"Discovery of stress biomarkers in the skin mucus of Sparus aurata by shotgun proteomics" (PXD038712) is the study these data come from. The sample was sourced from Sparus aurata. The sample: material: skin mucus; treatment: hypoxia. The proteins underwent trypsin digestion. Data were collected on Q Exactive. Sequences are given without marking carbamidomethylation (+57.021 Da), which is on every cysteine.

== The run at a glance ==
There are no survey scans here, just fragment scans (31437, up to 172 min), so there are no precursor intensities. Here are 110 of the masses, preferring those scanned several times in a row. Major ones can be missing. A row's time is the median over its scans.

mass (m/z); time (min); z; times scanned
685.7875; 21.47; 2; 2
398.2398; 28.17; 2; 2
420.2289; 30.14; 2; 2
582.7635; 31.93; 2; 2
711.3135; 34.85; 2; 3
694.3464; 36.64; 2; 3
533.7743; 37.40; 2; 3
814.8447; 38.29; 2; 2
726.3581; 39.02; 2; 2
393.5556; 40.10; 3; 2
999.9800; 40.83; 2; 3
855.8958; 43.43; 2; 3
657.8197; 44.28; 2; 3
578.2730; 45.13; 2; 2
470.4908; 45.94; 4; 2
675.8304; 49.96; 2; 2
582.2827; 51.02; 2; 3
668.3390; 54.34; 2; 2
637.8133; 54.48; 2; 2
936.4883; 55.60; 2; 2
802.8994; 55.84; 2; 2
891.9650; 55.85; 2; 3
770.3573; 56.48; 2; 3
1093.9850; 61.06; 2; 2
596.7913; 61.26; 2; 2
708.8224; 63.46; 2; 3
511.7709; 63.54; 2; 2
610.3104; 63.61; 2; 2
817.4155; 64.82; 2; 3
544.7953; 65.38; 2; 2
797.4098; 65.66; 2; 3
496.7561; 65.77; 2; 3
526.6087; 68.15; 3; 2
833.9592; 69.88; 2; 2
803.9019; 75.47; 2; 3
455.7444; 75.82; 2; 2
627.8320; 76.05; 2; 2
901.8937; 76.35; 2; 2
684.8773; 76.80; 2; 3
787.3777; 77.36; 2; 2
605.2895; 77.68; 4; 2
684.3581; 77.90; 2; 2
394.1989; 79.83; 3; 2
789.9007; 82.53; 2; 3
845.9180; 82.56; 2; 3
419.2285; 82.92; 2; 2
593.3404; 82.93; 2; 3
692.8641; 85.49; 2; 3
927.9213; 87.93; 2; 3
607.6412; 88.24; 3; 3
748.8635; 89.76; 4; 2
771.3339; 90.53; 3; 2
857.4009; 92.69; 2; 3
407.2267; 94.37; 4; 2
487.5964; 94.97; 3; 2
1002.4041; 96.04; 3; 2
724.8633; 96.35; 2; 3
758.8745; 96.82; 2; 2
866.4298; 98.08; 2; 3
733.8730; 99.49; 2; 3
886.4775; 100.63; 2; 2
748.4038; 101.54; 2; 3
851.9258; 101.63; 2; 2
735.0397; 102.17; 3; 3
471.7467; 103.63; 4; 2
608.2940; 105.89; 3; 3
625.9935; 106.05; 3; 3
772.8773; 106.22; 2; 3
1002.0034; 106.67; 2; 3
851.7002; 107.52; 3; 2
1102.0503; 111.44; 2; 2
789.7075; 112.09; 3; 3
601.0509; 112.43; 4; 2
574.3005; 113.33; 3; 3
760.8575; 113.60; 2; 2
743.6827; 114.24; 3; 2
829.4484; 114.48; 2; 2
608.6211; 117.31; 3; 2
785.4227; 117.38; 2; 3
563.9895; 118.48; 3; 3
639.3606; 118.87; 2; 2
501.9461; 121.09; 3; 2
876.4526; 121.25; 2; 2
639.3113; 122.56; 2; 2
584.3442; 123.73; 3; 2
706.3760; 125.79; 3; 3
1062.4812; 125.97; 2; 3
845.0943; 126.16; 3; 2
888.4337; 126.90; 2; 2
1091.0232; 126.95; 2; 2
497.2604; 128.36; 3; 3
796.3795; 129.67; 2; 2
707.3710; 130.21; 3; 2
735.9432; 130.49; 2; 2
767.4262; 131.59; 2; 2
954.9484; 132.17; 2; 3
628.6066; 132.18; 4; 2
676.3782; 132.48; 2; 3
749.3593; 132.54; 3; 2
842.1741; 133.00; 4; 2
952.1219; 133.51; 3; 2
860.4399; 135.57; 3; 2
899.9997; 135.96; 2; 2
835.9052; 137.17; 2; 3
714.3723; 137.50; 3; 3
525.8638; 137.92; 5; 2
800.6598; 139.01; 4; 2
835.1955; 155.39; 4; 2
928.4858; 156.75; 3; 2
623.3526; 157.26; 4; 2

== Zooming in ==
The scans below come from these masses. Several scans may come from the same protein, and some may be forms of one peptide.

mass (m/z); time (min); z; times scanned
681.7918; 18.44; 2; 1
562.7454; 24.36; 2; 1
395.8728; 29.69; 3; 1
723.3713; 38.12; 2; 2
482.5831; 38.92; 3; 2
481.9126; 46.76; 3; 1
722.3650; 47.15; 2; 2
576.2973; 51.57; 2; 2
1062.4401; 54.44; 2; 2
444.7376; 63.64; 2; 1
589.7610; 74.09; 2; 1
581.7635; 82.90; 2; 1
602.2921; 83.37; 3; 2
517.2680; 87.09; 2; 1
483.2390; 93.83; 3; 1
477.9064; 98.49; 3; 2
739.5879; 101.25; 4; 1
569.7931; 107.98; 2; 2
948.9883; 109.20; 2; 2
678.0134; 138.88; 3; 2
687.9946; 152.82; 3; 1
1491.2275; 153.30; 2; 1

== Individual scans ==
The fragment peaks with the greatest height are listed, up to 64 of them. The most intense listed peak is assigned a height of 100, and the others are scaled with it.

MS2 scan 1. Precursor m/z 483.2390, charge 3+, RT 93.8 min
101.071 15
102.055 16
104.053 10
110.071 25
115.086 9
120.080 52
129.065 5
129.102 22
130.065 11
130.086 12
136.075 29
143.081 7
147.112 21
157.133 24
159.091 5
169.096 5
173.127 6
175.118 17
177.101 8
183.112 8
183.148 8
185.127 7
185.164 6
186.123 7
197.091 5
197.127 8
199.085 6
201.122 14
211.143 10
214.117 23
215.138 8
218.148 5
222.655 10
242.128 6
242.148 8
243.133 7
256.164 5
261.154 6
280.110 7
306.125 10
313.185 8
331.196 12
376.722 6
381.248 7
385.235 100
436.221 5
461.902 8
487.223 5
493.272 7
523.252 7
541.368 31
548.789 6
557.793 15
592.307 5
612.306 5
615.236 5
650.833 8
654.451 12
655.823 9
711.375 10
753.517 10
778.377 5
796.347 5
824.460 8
Assigned peaks: 175.118 (y1 +R), 222.655 (y3(2+) +RI), 385.235 (y6(2+) +PLD), 493.272 (y8(2+) +TD), 557.793 (y9(2+) +E), 650.833 (y10(2+) +W), 376.722 (y6-NH3(2+)), 548.789 (y9-H2O(2+)), 615.236 (b5-CH4SO), 306.125 (a2), 461.902 (precursor-CH4SO(3+)), 102.055 (immonium E), 104.053 (immonium M), 159.091 (immonium W)
Proposed peptides:
#1 M(ox)WETDPLDRIR (prob. 99%)

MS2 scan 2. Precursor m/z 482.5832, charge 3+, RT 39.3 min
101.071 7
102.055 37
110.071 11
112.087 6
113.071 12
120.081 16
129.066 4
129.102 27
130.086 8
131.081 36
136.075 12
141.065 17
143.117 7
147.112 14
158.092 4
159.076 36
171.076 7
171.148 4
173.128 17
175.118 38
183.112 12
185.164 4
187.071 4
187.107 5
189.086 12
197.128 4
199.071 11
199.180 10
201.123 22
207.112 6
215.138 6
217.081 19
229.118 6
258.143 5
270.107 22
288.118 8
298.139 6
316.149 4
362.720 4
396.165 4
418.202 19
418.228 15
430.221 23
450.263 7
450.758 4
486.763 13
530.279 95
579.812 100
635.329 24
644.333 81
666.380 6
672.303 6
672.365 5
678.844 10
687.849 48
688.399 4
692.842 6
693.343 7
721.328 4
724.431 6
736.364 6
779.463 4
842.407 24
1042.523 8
Assigned peaks: 175.118 (y1 +R), 418.202 (y3 +NE), 430.221 (y7(2+)), 486.763 (y8(2+) +I), 530.279 (y9(2+) +S), 579.812 (y10(2+) +V), 687.849 (y12(2+) +SE), 159.076 (b2 +AS), 288.118 (b3 +E), 158.092 (y1-NH3), 672.303 (y5-NH3), 842.407 (y7-NH3), 1042.523 (y9-NH3), 635.329 (y11-H2O(2+)), 678.844 (y12-H2O(2+)), 141.065 (b2-H2O), 270.107 (b3-H2O), 131.081 (a2), 173.128 (internal SI-CO), 183.112 (internal SI-H2O), 187.107 (internal VS), 189.086 (internal SE-CO), 199.071 (internal SE-H2O), 201.123 (internal SI), 217.081 (internal SE), 229.118 (internal EV), 258.143 (internal SIG), 298.139 (internal SEV-H2O), 316.149 (internal SEV), 102.055 (immonium E), 112.087 (immonium R-NH3)
Proposed peptides:
#1 ASEVSIGIRDNER (prob. 98%)

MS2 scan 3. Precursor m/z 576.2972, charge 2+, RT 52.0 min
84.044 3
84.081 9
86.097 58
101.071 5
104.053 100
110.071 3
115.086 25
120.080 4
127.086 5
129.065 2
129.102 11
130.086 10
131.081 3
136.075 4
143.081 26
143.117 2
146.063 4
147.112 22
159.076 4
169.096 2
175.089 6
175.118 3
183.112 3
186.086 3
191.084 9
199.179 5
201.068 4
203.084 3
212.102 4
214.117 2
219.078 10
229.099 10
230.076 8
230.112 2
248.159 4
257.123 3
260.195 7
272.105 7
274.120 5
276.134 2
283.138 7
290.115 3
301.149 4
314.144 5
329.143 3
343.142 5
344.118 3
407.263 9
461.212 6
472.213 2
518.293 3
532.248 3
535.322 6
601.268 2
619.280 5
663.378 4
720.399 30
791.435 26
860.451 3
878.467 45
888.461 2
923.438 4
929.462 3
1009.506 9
Assigned peaks: 147.112 (y1 +K), 260.195 (y2 +I), 407.263 (y3 +F), 535.322 (y4 +Q), 663.378 (y5 +Q), 720.399 (y6 +G), 791.435 (y7 +A), 878.467 (y8 +S), 1009.506 (y9 +M), 143.081 (b2 +AA), 274.120 (b3 +M), 129.102 (y1-H2O), 130.086 (y1-NH3), 518.293 (y4-NH3), 860.451 (y8-H2O), 343.142 (b4-H2O), 115.086 (a2), 129.065 (internal AG), 131.081 (internal SA-CO), 159.076 (internal SA), 175.089 (internal AM-CO), 186.086 (internal GQ), 191.084 (internal MS-CO), 201.068 (internal MS-H2O), 203.084 (internal AM), 219.078 (internal MS), 257.123 (internal QQ), 272.105 (internal AMS-H2O), 276.134 (internal QF), 290.115 (internal AMS), 314.144 (internal GQQ), 461.212 (internal GQQF), 84.044 (immonium Q-NH3), 84.081 (immonium K-NH3), 86.097 (immonium L/I), 101.071 (immonium Q), 104.053 (immonium M), 120.080 (immonium F)
Proposed peptides:
#1 AAMSAGQQFIK (prob. 99%)

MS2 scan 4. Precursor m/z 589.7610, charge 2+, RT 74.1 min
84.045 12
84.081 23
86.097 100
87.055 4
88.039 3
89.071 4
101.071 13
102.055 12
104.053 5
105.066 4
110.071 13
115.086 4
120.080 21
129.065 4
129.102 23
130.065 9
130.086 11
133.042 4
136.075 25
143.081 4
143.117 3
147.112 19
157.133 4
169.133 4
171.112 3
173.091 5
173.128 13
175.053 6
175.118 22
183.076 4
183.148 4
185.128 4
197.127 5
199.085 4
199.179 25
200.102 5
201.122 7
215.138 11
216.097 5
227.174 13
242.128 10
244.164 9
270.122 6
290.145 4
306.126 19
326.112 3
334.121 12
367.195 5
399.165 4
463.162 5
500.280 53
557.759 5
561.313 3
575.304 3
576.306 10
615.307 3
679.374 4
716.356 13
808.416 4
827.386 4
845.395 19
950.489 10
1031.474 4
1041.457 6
Assigned peaks: 175.118 (y1 +R), 290.145 (y2 +D), 500.280 (y4 +PL), 615.307 (y5 +D), 716.356 (y6 +T), 845.395 (y7 +E), 1031.474 (y8 +W), 334.121 (b2 +M(ox)W), 463.162 (b3 +E), 242.128 (y4-NH3(2+)), 827.386 (y7-H2O), 270.122 (b2-CH4SO), 399.165 (b3-CH4SO), 306.126 (a2), 557.759 (precursor-CH4SO(2+)), 84.045 (immonium E-H2O), 86.097 (immonium L/I), 88.039 (immonium D), 102.055 (immonium E), 104.053 (immonium M)
Proposed peptides:
#1 M(ox)WETDPLDR (prob. 99%)

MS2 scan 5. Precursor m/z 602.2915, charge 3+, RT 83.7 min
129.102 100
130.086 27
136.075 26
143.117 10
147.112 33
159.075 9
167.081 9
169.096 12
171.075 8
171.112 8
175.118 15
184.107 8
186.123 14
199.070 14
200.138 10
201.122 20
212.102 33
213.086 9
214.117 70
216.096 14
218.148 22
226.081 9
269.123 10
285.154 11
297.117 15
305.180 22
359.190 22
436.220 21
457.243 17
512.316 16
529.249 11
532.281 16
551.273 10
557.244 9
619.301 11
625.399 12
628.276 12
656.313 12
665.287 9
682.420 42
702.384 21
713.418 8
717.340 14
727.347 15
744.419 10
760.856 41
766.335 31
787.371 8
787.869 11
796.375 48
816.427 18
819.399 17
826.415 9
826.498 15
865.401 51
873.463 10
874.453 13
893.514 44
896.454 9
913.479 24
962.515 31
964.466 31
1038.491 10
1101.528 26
Assigned peaks: 147.112 (y1 +K), 218.148 (y2 +A), 305.180 (y3 +S), 436.220 (y4 +M), 665.287 (y6 +ND), 766.335 (y7 +T), 865.401 (y8 +V), 964.466 (y9 +V), 1101.528 (y10 +H), 551.273 (y10(2+)), 717.340 (y13(2+) +GFQ), 760.856 (y14(2+) +S), 796.375 (y15(2+) +A), 214.117 (b3 +GGV), 285.154 (b4 +A), 129.102 (y1-H2O), 130.086 (y1-NH3), 200.138 (y2-H2O), 201.122 (y2-NH3), 787.371 (y15-H2O(2+)), 787.869 (y15-NH3(2+)), 619.301 (b13-NH3(2+)), 186.123 (a3), 143.117 (internal VA-CO), 159.075 (internal AS), 171.112 (internal VA), 216.096 (internal TN)
Proposed peptides:
#1 GGVASGFQHVVTNDMSAK (prob. 99%)

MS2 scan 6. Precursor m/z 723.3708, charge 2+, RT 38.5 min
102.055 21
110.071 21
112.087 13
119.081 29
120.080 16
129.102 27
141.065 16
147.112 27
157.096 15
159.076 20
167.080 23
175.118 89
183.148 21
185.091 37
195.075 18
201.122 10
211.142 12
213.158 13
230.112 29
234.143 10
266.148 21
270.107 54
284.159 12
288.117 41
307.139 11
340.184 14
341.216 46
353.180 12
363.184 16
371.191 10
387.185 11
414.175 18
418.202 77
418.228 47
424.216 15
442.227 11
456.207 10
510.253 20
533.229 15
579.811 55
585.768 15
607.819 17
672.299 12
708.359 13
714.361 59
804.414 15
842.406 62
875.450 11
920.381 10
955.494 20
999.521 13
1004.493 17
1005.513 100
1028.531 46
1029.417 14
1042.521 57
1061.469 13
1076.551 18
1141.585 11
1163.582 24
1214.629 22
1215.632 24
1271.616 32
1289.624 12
The same neutral mass as scan 2, in a different charge state. The peaks in common include scan 2's b2, b3, y1, y3 and y10(2+).
Assigned peaks: 175.118 (y1 +R), 418.202 (y3 +NE), 533.229 (y4 +D), 579.811 (y10(2+)), 159.076 (b2 +AS), 288.117 (b3 +E), 387.185 (b4 +V), 1028.531 (b10), 1271.616 (b12 +NE), 672.299 (y5-NH3), 842.406 (y7-NH3), 955.494 (y8-NH3), 1042.521 (y9-NH3), 1141.585 (y10-NH3), 141.065 (b2-H2O), 270.107 (b3-H2O), 456.207 (b5-H2O), 714.361 (precursor-H2O(2+)), 201.122 (internal SI), 102.055 (immonium E), 112.087 (immonium R-NH3)
Proposed peptides:
#1 ASEVSIGIRDNER (prob. 99%)

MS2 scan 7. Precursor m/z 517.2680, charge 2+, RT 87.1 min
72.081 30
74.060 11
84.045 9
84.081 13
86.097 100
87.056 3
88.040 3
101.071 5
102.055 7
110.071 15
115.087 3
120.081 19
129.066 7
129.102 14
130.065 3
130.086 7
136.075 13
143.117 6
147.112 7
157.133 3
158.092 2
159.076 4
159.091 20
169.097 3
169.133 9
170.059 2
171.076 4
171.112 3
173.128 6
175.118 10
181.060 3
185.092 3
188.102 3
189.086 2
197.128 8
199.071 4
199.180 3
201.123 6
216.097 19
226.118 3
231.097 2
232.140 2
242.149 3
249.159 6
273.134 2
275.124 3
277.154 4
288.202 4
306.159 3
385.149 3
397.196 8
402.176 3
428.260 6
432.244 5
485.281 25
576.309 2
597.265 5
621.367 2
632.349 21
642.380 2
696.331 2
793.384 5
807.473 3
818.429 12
Assigned peaks: 175.118 (y1 +R), 232.140 (y2 +G), 428.260 (y4 +PV), 485.281 (y5 +G), 632.349 (y6 +F), 818.429 (y7 +W), 216.097 (b2 +TN), 402.176 (b3 +W), 158.092 (y1-NH3), 199.071 (b2-NH3), 385.149 (b3-NH3), 74.060 (a1), 188.102 (a2), 72.081 (immonium V), 87.056 (immonium N), 120.081 (immonium F), 159.091 (immonium W)
Proposed peptides:
#1 TNWFGPVGR (prob. 90%)

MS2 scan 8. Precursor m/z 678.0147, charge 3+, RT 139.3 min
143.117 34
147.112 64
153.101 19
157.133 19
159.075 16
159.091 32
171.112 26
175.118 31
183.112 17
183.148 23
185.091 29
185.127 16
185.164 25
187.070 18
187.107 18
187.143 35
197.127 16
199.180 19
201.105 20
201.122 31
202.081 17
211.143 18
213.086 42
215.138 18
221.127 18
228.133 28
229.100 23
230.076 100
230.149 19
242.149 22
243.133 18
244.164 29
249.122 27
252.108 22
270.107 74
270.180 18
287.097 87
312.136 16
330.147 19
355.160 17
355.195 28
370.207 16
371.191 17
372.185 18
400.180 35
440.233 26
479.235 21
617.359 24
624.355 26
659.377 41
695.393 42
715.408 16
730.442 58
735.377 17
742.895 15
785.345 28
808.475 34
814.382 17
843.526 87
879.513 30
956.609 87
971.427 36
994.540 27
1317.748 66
Assigned peaks: 175.118 (y1 +R), 440.233 (y3 +HQ), 624.355 (y5 +AI), 695.393 (y6 +A), 808.475 (y7 +L), 879.513 (y8 +A), 994.540 (y9 +D), 735.377 (y13(2+)), 228.133 (b3 +GGL)
Proposed peptides:
#1 GGLSTFFEAQDALAAIHQR (prob. 90%)

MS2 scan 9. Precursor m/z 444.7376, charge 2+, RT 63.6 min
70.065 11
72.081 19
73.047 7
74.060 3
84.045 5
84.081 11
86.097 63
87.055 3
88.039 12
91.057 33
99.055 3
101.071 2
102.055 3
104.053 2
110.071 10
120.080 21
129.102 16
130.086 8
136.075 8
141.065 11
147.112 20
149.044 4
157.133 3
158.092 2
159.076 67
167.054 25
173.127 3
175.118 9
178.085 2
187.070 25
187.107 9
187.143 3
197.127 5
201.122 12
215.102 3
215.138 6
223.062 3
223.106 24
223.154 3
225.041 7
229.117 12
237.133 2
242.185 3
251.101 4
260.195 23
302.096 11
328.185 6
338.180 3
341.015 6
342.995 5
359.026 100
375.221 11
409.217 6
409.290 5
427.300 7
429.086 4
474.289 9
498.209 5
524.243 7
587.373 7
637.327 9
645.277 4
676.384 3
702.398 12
Assigned peaks: 147.112 (y1 +K), 260.195 (y2 +L), 375.221 (y3 +D), 474.289 (y4 +V), 587.373 (y5 +L), 702.398 (y6 +D), 187.070 (b2 +DA), 302.096 (b3 +D), 129.102 (y1-H2O), 130.086 (y1-NH3), 242.185 (y2-H2O), 88.039 (a1), 159.076 (a2), 328.185 (internal DLV), 72.081 (immonium V), 84.081 (immonium K-NH3), 86.097 (immonium L/I)
Proposed peptides:
#1 DADLVDLK (prob. 99%)

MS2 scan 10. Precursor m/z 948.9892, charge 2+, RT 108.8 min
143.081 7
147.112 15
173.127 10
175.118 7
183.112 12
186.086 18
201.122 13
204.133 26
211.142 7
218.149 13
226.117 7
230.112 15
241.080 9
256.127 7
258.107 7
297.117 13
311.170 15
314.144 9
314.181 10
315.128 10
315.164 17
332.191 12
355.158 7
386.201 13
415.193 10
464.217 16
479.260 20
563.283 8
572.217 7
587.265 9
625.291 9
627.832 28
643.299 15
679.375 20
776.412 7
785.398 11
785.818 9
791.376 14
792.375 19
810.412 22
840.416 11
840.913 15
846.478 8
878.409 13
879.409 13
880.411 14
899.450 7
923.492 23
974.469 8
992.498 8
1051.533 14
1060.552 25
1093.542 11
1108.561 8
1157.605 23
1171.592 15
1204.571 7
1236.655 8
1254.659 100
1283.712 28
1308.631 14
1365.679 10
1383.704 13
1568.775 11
Assigned peaks: 147.112 (y1 +K), 204.133 (y2 +G), 332.191 (y3 +Q), 479.260 (y4 +F), 679.375 (y6 +SL), 810.412 (y7 +M), 923.492 (y8 +L), 1060.552 (y9 +H), 1157.605 (y10 +P), 1254.659 (y11 +P), 627.832 (y11(2+)), 1383.704 (y12 +E), 1568.775 (y14 +GQ), 899.450 (y16(2+) +TQ), 201.122 (b2 +VT), 386.201 (b4 +QG), 643.299 (b6 +QE), 974.469 (b9 +PPH), 314.181 (y3-H2O), 315.164 (y3-NH3), 1236.655 (y11-H2O), 1365.679 (y12-H2O), 840.416 (y15-NH3(2+)), 183.112 (b2-H2O), 311.170 (b3-H2O), 625.291 (b6-H2O), 173.127 (a2), 186.086 (internal QG), 230.112 (internal TQ), 258.107 (internal QE), 297.117 (internal GQE-H2O), 314.144 (internal QGQ), 315.128 (internal GQE), 355.158 (internal QEP), 415.193 (internal TQGQ), 840.913 (y15-NH3(2+) iso1)
Proposed peptides:
#1 VTQGQEPPHLMSLFQGK (prob. 99%)

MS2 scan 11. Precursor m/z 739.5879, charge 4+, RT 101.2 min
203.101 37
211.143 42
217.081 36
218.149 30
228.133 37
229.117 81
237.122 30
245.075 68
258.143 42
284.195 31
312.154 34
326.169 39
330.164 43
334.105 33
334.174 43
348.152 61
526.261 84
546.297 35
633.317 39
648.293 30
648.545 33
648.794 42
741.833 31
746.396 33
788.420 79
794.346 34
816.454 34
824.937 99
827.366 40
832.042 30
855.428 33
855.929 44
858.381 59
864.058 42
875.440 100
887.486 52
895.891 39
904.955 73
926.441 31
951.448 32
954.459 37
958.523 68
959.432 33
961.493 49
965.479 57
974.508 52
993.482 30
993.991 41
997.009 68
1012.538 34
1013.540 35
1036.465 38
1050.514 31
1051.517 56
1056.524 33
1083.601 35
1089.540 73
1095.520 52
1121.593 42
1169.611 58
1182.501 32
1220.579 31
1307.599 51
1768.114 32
Assigned peaks: 218.149 (y2 +AK), 1036.465 (y9), 741.833 (y13(2+)), 827.366 (y15(2+) +NG), 895.891 (y16(2+) +H), 864.058 (y23(3+)), 648.293 (y23(4+)), 203.101 (b2 +TT), 348.152 (b3-H2O), 648.545 (y23(4+) iso1), 648.794 (y23(4+) iso2)
Proposed peptides:
#1 TTYPIDETMIHNGPPHDSNFGYSYAK (prob. 90%)

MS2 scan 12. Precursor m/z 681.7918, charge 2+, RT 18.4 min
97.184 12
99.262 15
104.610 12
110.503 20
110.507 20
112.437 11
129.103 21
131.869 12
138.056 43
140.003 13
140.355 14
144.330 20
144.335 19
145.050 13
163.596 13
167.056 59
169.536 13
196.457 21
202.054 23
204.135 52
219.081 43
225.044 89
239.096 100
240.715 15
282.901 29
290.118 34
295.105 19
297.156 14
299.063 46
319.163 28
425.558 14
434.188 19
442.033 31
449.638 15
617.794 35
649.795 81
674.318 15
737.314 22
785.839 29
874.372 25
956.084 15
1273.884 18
Assigned peaks: 204.135 (y2 +GK), 319.163 (y3 +D), 434.188 (y4 +D), 737.314 (y7 +GM(ox)V), 874.372 (y8 +H), 219.081 (b2 +AM(ox)), 290.118 (b3 +A), 129.103 (y1-H2O), 297.156 (b4-CH4SO), 649.795 (precursor-CH4SO(2+))
Proposed peptides:
#1 AM(ox)AAQHGM(ox)VDDGK (prob. 99%)

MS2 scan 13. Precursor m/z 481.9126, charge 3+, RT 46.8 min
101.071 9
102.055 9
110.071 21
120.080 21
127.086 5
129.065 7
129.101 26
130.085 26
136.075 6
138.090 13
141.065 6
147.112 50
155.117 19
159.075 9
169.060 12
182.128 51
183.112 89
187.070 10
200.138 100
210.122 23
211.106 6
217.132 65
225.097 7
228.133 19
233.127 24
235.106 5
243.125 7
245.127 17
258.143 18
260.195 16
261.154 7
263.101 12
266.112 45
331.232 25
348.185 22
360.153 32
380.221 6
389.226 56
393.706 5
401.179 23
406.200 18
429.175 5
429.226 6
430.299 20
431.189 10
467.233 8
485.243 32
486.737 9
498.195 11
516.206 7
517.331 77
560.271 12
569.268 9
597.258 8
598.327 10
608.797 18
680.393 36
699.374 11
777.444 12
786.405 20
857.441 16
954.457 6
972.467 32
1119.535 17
Assigned peaks: 147.112 (y1 +K), 261.154 (y2 +N), 348.185 (y3 +S), 485.243 (y4 +H), 243.125 (y4(2+)), 598.327 (y5 +L), 699.374 (y6 +T), 786.405 (y7 +S), 393.706 (y7(2+)), 857.441 (y8 +A), 429.226 (y8(2+)), 972.467 (y9 +D), 486.737 (y9(2+)), 1119.535 (y10 +F), 560.271 (y10(2+)), 608.797 (y11(2+) +P), 406.200 (y11(3+)), 228.133 (b2 +QV), 129.101 (y1-H2O), 130.085 (y1-NH3), 467.233 (y4-H2O), 954.457 (y9-H2O), 210.122 (b2-H2O), 211.106 (b2-NH3), 569.268 (b5-H2O), 101.071 (a1), 200.138 (a2), 360.153 (internal PFD), 431.189 (internal PFDA), 110.071 (immonium H), 120.080 (immonium F)
Proposed peptides:
#1 QVPFDASTLHSNK (prob. 99%)
Likely also present: EGPYSVAIK/2 at m/z 482.26, with 187.070 (b2), 260.195 (y2), 331.232 (y3), 430.299 (y4), 517.331 (y5), 680.393 (y6), 777.444 (y7)

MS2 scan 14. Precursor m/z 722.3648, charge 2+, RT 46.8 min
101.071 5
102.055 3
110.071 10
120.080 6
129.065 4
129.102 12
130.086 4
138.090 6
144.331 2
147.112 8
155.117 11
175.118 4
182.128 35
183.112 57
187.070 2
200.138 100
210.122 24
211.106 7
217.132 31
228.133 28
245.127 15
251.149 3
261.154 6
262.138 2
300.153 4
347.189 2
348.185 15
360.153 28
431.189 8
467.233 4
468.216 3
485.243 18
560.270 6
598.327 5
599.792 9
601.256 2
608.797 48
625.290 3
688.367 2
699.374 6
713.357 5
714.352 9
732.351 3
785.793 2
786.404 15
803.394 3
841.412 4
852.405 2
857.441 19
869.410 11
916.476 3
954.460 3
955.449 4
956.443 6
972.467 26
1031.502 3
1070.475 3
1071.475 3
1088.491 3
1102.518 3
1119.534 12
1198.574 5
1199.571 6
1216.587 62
The same neutral mass as scan 13, in a different charge state and at about the same time. The peaks in common include scan 13's y5, y6, y7, y8, y9, y10, y10(2+) and y11(2+).
Assigned peaks: 147.112 (y1 +K), 261.154 (y2 +N), 348.185 (y3 +S), 485.243 (y4 +H), 598.327 (y5 +L), 699.374 (y6 +T), 786.404 (y7 +S), 857.441 (y8 +A), 972.467 (y9 +D), 1119.534 (y10 +F), 560.270 (y10(2+)), 1216.587 (y11 +P), 608.797 (y11(2+)), 228.133 (b2 +QV), 129.102 (y1-H2O), 130.086 (y1-NH3), 467.233 (y4-H2O), 468.216 (y4-NH3), 954.460 (y9-H2O), 955.449 (y9-NH3), 1102.518 (y10-NH3), 1198.574 (y11-H2O), 1199.571 (y11-NH3), 599.792 (y11-H2O(2+)), 210.122 (b2-H2O), 211.106 (b2-NH3), 101.071 (a1), 200.138 (a2), 713.357 (precursor-H2O(2+)), 187.070 (internal DA), 217.132 (internal PF-CO), 245.127 (internal PF), 251.149 (internal LH), 360.153 (internal PFD), 431.189 (internal PFDA), 110.071 (immonium H), 120.080 (immonium F)
Proposed peptides:
#1 QVPFDASTLHSNK (prob. 99%)

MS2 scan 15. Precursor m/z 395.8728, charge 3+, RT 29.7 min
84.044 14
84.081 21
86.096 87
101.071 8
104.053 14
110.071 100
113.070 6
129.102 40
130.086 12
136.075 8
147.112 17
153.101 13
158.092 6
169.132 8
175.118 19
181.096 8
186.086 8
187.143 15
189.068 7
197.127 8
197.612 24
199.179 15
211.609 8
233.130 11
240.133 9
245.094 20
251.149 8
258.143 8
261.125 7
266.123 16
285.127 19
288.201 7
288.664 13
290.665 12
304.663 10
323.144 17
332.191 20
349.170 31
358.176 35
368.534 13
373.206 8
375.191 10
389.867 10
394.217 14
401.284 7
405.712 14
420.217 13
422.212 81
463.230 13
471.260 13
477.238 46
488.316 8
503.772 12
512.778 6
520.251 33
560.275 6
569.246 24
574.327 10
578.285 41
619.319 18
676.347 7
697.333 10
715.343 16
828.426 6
Assigned peaks: 175.118 (y1 +R), 420.217 (y4 +GTS), 477.238 (y5 +G), 578.285 (y6 +T), 715.343 (y7 +H), 828.426 (y8 +I), 245.094 (b2 +PM(ox)), 358.176 (b3 +I), 471.260 (b4 +I), 304.663 (b5(2+) +H), 158.092 (y1-NH3), 560.275 (y6-H2O), 697.333 (y7-H2O), 349.170 (y7-H2O(2+)), 405.712 (y8-H2O(2+)), 181.096 (b2-CH4SO), 389.867 (precursor-H2O(3+)), 233.130 (internal M(ox)I-CO), 251.149 (internal IH), 261.125 (internal M(ox)I), 86.096 (immonium L/I), 104.053 (immonium M), 110.071 (immonium H)
Proposed peptides:
#1 PM(ox)IIHTGGTSR (prob. 99%)

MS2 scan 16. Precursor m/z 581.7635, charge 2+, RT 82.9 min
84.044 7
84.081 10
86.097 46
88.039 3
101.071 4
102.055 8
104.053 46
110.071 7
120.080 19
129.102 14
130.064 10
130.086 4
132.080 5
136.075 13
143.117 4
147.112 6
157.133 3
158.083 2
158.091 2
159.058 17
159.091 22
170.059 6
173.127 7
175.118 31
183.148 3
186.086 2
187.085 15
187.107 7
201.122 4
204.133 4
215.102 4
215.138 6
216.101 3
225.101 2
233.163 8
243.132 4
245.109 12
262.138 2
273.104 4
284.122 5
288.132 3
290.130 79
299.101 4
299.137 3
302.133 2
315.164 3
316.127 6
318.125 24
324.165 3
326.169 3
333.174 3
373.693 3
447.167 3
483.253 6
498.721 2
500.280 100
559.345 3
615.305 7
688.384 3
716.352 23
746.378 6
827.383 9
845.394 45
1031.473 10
Compared with scan 4, this peptide measures about 15.99 Da lighter. The peaks in common include scan 4's y1, y4, y5, y6, y7 and y8. Shifted by that mass: that scan's b2 to 318.125, b3 to 447.167.
Assigned peaks: 175.118 (y1 +R), 500.280 (y4 +PLD), 615.305 (y5 +D), 716.352 (y6 +T), 845.394 (y7 +E), 1031.473 (y8 +W), 318.125 (b2 +MW), 447.167 (b3 +E), 158.091 (y1-NH3), 483.253 (y4-NH3), 827.383 (y7-H2O), 290.130 (a2), 288.132 (internal WE-CO), 316.127 (internal WE), 326.169 (internal DPL), 84.044 (immonium E-H2O), 86.097 (immonium L/I), 88.039 (immonium D), 102.055 (immonium E), 104.053 (immonium M), 159.091 (immonium W)
Proposed peptides:
#1 MWETDPLDR (prob. 99%)

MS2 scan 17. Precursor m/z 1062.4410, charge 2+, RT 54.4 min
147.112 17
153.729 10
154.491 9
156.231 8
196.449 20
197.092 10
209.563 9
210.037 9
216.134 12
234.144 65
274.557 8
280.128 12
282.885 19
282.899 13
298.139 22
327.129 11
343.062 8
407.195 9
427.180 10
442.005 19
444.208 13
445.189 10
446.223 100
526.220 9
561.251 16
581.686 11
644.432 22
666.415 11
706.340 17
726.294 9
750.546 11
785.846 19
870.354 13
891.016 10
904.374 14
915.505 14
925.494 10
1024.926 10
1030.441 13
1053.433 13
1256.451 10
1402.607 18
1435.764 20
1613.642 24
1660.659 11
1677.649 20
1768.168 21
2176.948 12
Assigned peaks: no assignments
Proposed peptides: unidentified

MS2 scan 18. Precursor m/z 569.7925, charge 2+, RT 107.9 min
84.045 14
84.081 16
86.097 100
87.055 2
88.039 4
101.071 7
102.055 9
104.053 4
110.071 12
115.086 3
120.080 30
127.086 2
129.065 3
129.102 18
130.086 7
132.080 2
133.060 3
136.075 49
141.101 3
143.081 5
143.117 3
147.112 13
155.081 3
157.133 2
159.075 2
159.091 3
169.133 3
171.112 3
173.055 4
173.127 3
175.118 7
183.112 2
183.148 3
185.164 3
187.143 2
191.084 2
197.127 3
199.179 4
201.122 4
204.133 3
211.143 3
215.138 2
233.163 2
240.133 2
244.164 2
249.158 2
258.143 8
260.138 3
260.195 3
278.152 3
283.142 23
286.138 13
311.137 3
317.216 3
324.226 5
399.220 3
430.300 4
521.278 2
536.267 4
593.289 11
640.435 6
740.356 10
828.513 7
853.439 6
Assigned peaks: 147.112 (y1 +K), 536.267 (y4 +PYE), 593.289 (y5 +G), 740.356 (y6 +F), 853.439 (y7 +L), 173.055 (b2 +DG), 286.138 (b3 +L), 399.220 (b4 +L), 129.102 (y1-H2O), 130.086 (y1-NH3), 88.039 (a1), 258.143 (a3), 127.086 (internal GP-CO), 143.117 (internal GL-CO), 155.081 (internal GP), 171.112 (internal GL), 84.045 (immonium E-H2O), 84.081 (immonium K-NH3), 86.097 (immonium L/I), 102.055 (immonium E), 120.080 (immonium F), 136.075 (immonium Y)
Proposed peptides:
#1 DGLLFGPYEK (prob. 99%)

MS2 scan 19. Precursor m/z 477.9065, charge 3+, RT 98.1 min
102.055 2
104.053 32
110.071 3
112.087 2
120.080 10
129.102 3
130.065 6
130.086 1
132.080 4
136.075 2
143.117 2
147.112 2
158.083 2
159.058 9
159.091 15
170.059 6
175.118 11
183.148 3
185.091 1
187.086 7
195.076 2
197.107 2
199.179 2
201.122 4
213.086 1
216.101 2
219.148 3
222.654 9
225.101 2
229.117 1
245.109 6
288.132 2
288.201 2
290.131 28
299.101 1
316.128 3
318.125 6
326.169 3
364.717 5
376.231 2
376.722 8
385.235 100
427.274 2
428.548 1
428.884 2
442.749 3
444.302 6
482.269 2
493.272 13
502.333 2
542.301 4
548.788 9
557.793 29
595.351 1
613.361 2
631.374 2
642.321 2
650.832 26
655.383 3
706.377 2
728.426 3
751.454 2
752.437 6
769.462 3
Relative to scan 1, this peptide measures about 16.00 Da lighter. Shared peaks include scan 1's y1, y3(2+), y6(2+), y8(2+), y9(2+) and y10(2+).
Assigned peaks: 175.118 (y1 +R), 288.201 (y2 +I), 444.302 (y3 +R), 222.654 (y3(2+)), 769.462 (y6 +PLD), 385.235 (y6(2+)), 442.749 (y7(2+) +D), 493.272 (y8(2+) +T), 557.793 (y9(2+) +E), 650.832 (y10(2+) +W), 318.125 (b2 +MW), 427.274 (y3-NH3), 542.301 (y4-NH3), 655.383 (y5-NH3), 751.454 (y6-H2O), 752.437 (y6-NH3), 376.231 (y6-H2O(2+)), 376.722 (y6-NH3(2+)), 548.788 (y9-H2O(2+)), 642.321 (y10-NH3(2+)), 290.131 (a2), 185.091 (internal DP-CO), 201.122 (internal LD-CO), 213.086 (internal DP), 229.117 (internal LD), 288.132 (internal WE-CO), 316.128 (internal WE), 326.169 (internal DPL), 482.269 (internal PLDR), 595.351 (internal PLDRI), 102.055 (immonium E), 104.053 (immonium M), 112.087 (immonium R-NH3), 159.091 (immonium W)
Proposed peptides:
#1 MWETDPLDRIR (prob. 99%)

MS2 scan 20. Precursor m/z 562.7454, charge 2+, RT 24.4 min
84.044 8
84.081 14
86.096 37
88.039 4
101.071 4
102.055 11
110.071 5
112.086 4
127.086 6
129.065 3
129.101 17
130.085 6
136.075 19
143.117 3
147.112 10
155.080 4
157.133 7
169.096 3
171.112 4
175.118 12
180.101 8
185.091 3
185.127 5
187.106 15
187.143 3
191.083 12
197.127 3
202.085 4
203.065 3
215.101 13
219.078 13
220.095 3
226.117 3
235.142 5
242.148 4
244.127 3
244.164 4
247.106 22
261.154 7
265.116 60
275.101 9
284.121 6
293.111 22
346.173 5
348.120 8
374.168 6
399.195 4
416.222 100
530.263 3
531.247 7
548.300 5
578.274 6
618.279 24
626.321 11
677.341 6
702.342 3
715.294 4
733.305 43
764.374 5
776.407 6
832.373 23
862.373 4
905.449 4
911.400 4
Assigned peaks: 175.118 (y1 +R), 416.222 (y4 +PSG), 531.247 (y5 +D), 618.279 (y6 +S), 733.305 (y7 +D), 832.373 (y8 +V), 293.111 (b2 +EY), 399.195 (y4-NH3), 715.294 (y7-H2O), 275.101 (b2-H2O), 374.168 (b3-H2O), 102.055 (a1), 265.116 (a2), 185.091 (internal PS), 187.106 (internal VD-CO), 203.065 (internal DS), 215.101 (internal VD), 84.044 (immonium E-H2O), 88.039 (immonium D), 112.086 (immonium R-NH3), 136.075 (immonium Y)
Proposed peptides:
#1 EYVDSDPSGR (prob. 99%)

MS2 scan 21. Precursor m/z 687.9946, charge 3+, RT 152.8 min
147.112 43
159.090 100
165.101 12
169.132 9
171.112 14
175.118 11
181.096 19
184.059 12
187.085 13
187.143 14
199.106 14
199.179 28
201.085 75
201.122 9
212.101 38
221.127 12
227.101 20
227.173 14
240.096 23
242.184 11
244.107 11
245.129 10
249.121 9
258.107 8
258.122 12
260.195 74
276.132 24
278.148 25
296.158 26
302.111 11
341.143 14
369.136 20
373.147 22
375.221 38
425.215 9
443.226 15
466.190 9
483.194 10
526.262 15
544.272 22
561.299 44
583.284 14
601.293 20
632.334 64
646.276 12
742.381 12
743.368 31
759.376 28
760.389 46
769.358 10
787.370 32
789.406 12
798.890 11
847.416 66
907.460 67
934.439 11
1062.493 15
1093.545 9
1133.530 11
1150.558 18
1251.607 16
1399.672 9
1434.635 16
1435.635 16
Assigned peaks: 147.112 (y1 +K), 260.195 (y2 +L), 375.221 (y3 +D), 561.299 (y4 +W), 632.334 (y5 +A), 760.389 (y6 +Q), 907.460 (y7 +F), 1093.545 (y8 +W), 1150.558 (y9 +G), 1251.607 (y10 +T), 798.890 (y13(2+) +PTF), 847.416 (y14(2+) +P), 240.096 (b3 +(pyro)-QGA), 369.136 (b4 +E), 466.190 (b5 +P), 242.184 (y2-H2O), 544.272 (y4-NH3), 742.381 (y6-H2O), 743.368 (y6-NH3), 1133.530 (y9-NH3), 646.276 (b7-H2O), 212.101 (a3), 341.143 (a4), 171.112 (internal PT-CO), 181.096 (internal PT-H2O), 199.106 (internal PT), 201.085 (internal AE), 221.127 (internal TF-CO), 227.101 (internal EP), 244.107 (internal GW), 249.121 (internal TF), 258.107 (internal GAE), 258.122 (internal AW), 276.132 (internal FQ), 278.148 (internal PPT-H2O), 296.158 (internal PPT), 302.111 (internal WD), 373.147 (internal AWD), 443.226 (internal PPTF), 601.293 (internal PPTFTG), 159.090 (immonium W)
Proposed peptides:
#1 (pyro)-QGAEPPTFTGWFQAWDLK (prob. 99%)

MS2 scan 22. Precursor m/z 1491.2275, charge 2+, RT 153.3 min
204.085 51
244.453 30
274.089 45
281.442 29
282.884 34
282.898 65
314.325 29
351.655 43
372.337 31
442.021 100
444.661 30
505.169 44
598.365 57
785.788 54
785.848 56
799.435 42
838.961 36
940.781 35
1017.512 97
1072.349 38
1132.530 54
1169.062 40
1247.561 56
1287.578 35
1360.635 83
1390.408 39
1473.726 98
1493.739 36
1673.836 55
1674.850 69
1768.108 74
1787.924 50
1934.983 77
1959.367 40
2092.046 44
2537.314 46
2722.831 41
Assigned peaks: 598.365 (y5), 799.435 (y8 +GGS), 1017.512 (y10 +SM), 1132.530 (y11 +D), 1247.561 (y12 +D), 1360.635 (y13 +L), 1473.726 (y14 +L), 1673.836 (y16 +TV), 2092.046 (y20), 505.169 (b4), 1674.850 (y16 iso1)
Proposed peptides:
#1 CTQDELAASAFLTVLLDDSMGGSPVQVR isolated at M+1 (prob. 90%)

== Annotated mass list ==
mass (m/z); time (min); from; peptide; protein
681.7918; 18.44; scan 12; AM(ox)AAQHGM(ox)VDDGK; scinlb
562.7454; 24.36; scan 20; EYVDSDPSGR; scinlb
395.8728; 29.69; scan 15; PM(ox)IIHTGGTSR; scinlb
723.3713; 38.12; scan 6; ASEVSIGIRDNER; scinlb
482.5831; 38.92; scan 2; ASEVSIGIRDNER; scinlb
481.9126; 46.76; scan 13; QVPFDASTLHSNK; scinlb
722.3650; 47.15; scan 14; QVPFDASTLHSNK; scinlb
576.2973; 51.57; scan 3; AAMSAGQQFIK; scinlb
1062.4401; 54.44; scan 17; unlabelled; -
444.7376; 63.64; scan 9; DADLVDLK; GFUS
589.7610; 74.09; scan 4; M(ox)WETDPLDR; scinlb
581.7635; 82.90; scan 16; MWETDPLDR; scinlb
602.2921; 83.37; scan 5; GGVASGFQHVVTNDMSAK; scinlb
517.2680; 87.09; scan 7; TNWFGPVGR; DMGDH
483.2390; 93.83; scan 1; M(ox)WETDPLDRIR; scinlb
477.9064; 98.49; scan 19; MWETDPLDRIR; scinlb
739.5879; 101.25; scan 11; TTYPIDETMIHNGPPHDSNFGYSYAK; GFUS
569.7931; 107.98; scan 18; DGLLFGPYEK; DMGDH
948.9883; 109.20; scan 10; VTQGQEPPHLMSLFQGK; scinlb
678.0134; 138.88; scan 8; GGLSTFFEAQDALAAIHQR; EXOC2
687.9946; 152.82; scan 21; (pyro)-QGAEPPTFTGWFQAWDLK; scinlb
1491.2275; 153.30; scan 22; CTQDELAASAFLTVLLDDSMGGSPVQVR isolated at M+1; scinlb

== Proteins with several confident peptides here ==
- Scans 1, 2, 3, 4, 5, 6, 10, 12, 13, 14, 15, 16, 19, 20, 21 and 22: 12 peptides of Scinderin like b (scinlb, A0A671XSP4). These scans cover residues 125-142, 195-207, 312-322, 374-399, 453-508, 681-690 and 700-728 of its 731 residues.
- Scans 7 and 18: 2 peptides of Dimethylglycine dehydrogenase, mitochondrial (DMGDH, A0A671VKX2). These scans cover residues 310-319 and 517-525 of its 870 residues.
- Scans 9 and 11: 2 peptides of GDP-L-fucose synthase (GFUS, A0A671UWY8). These scans cover residues 48-55 and 125-150 of its 324 residues.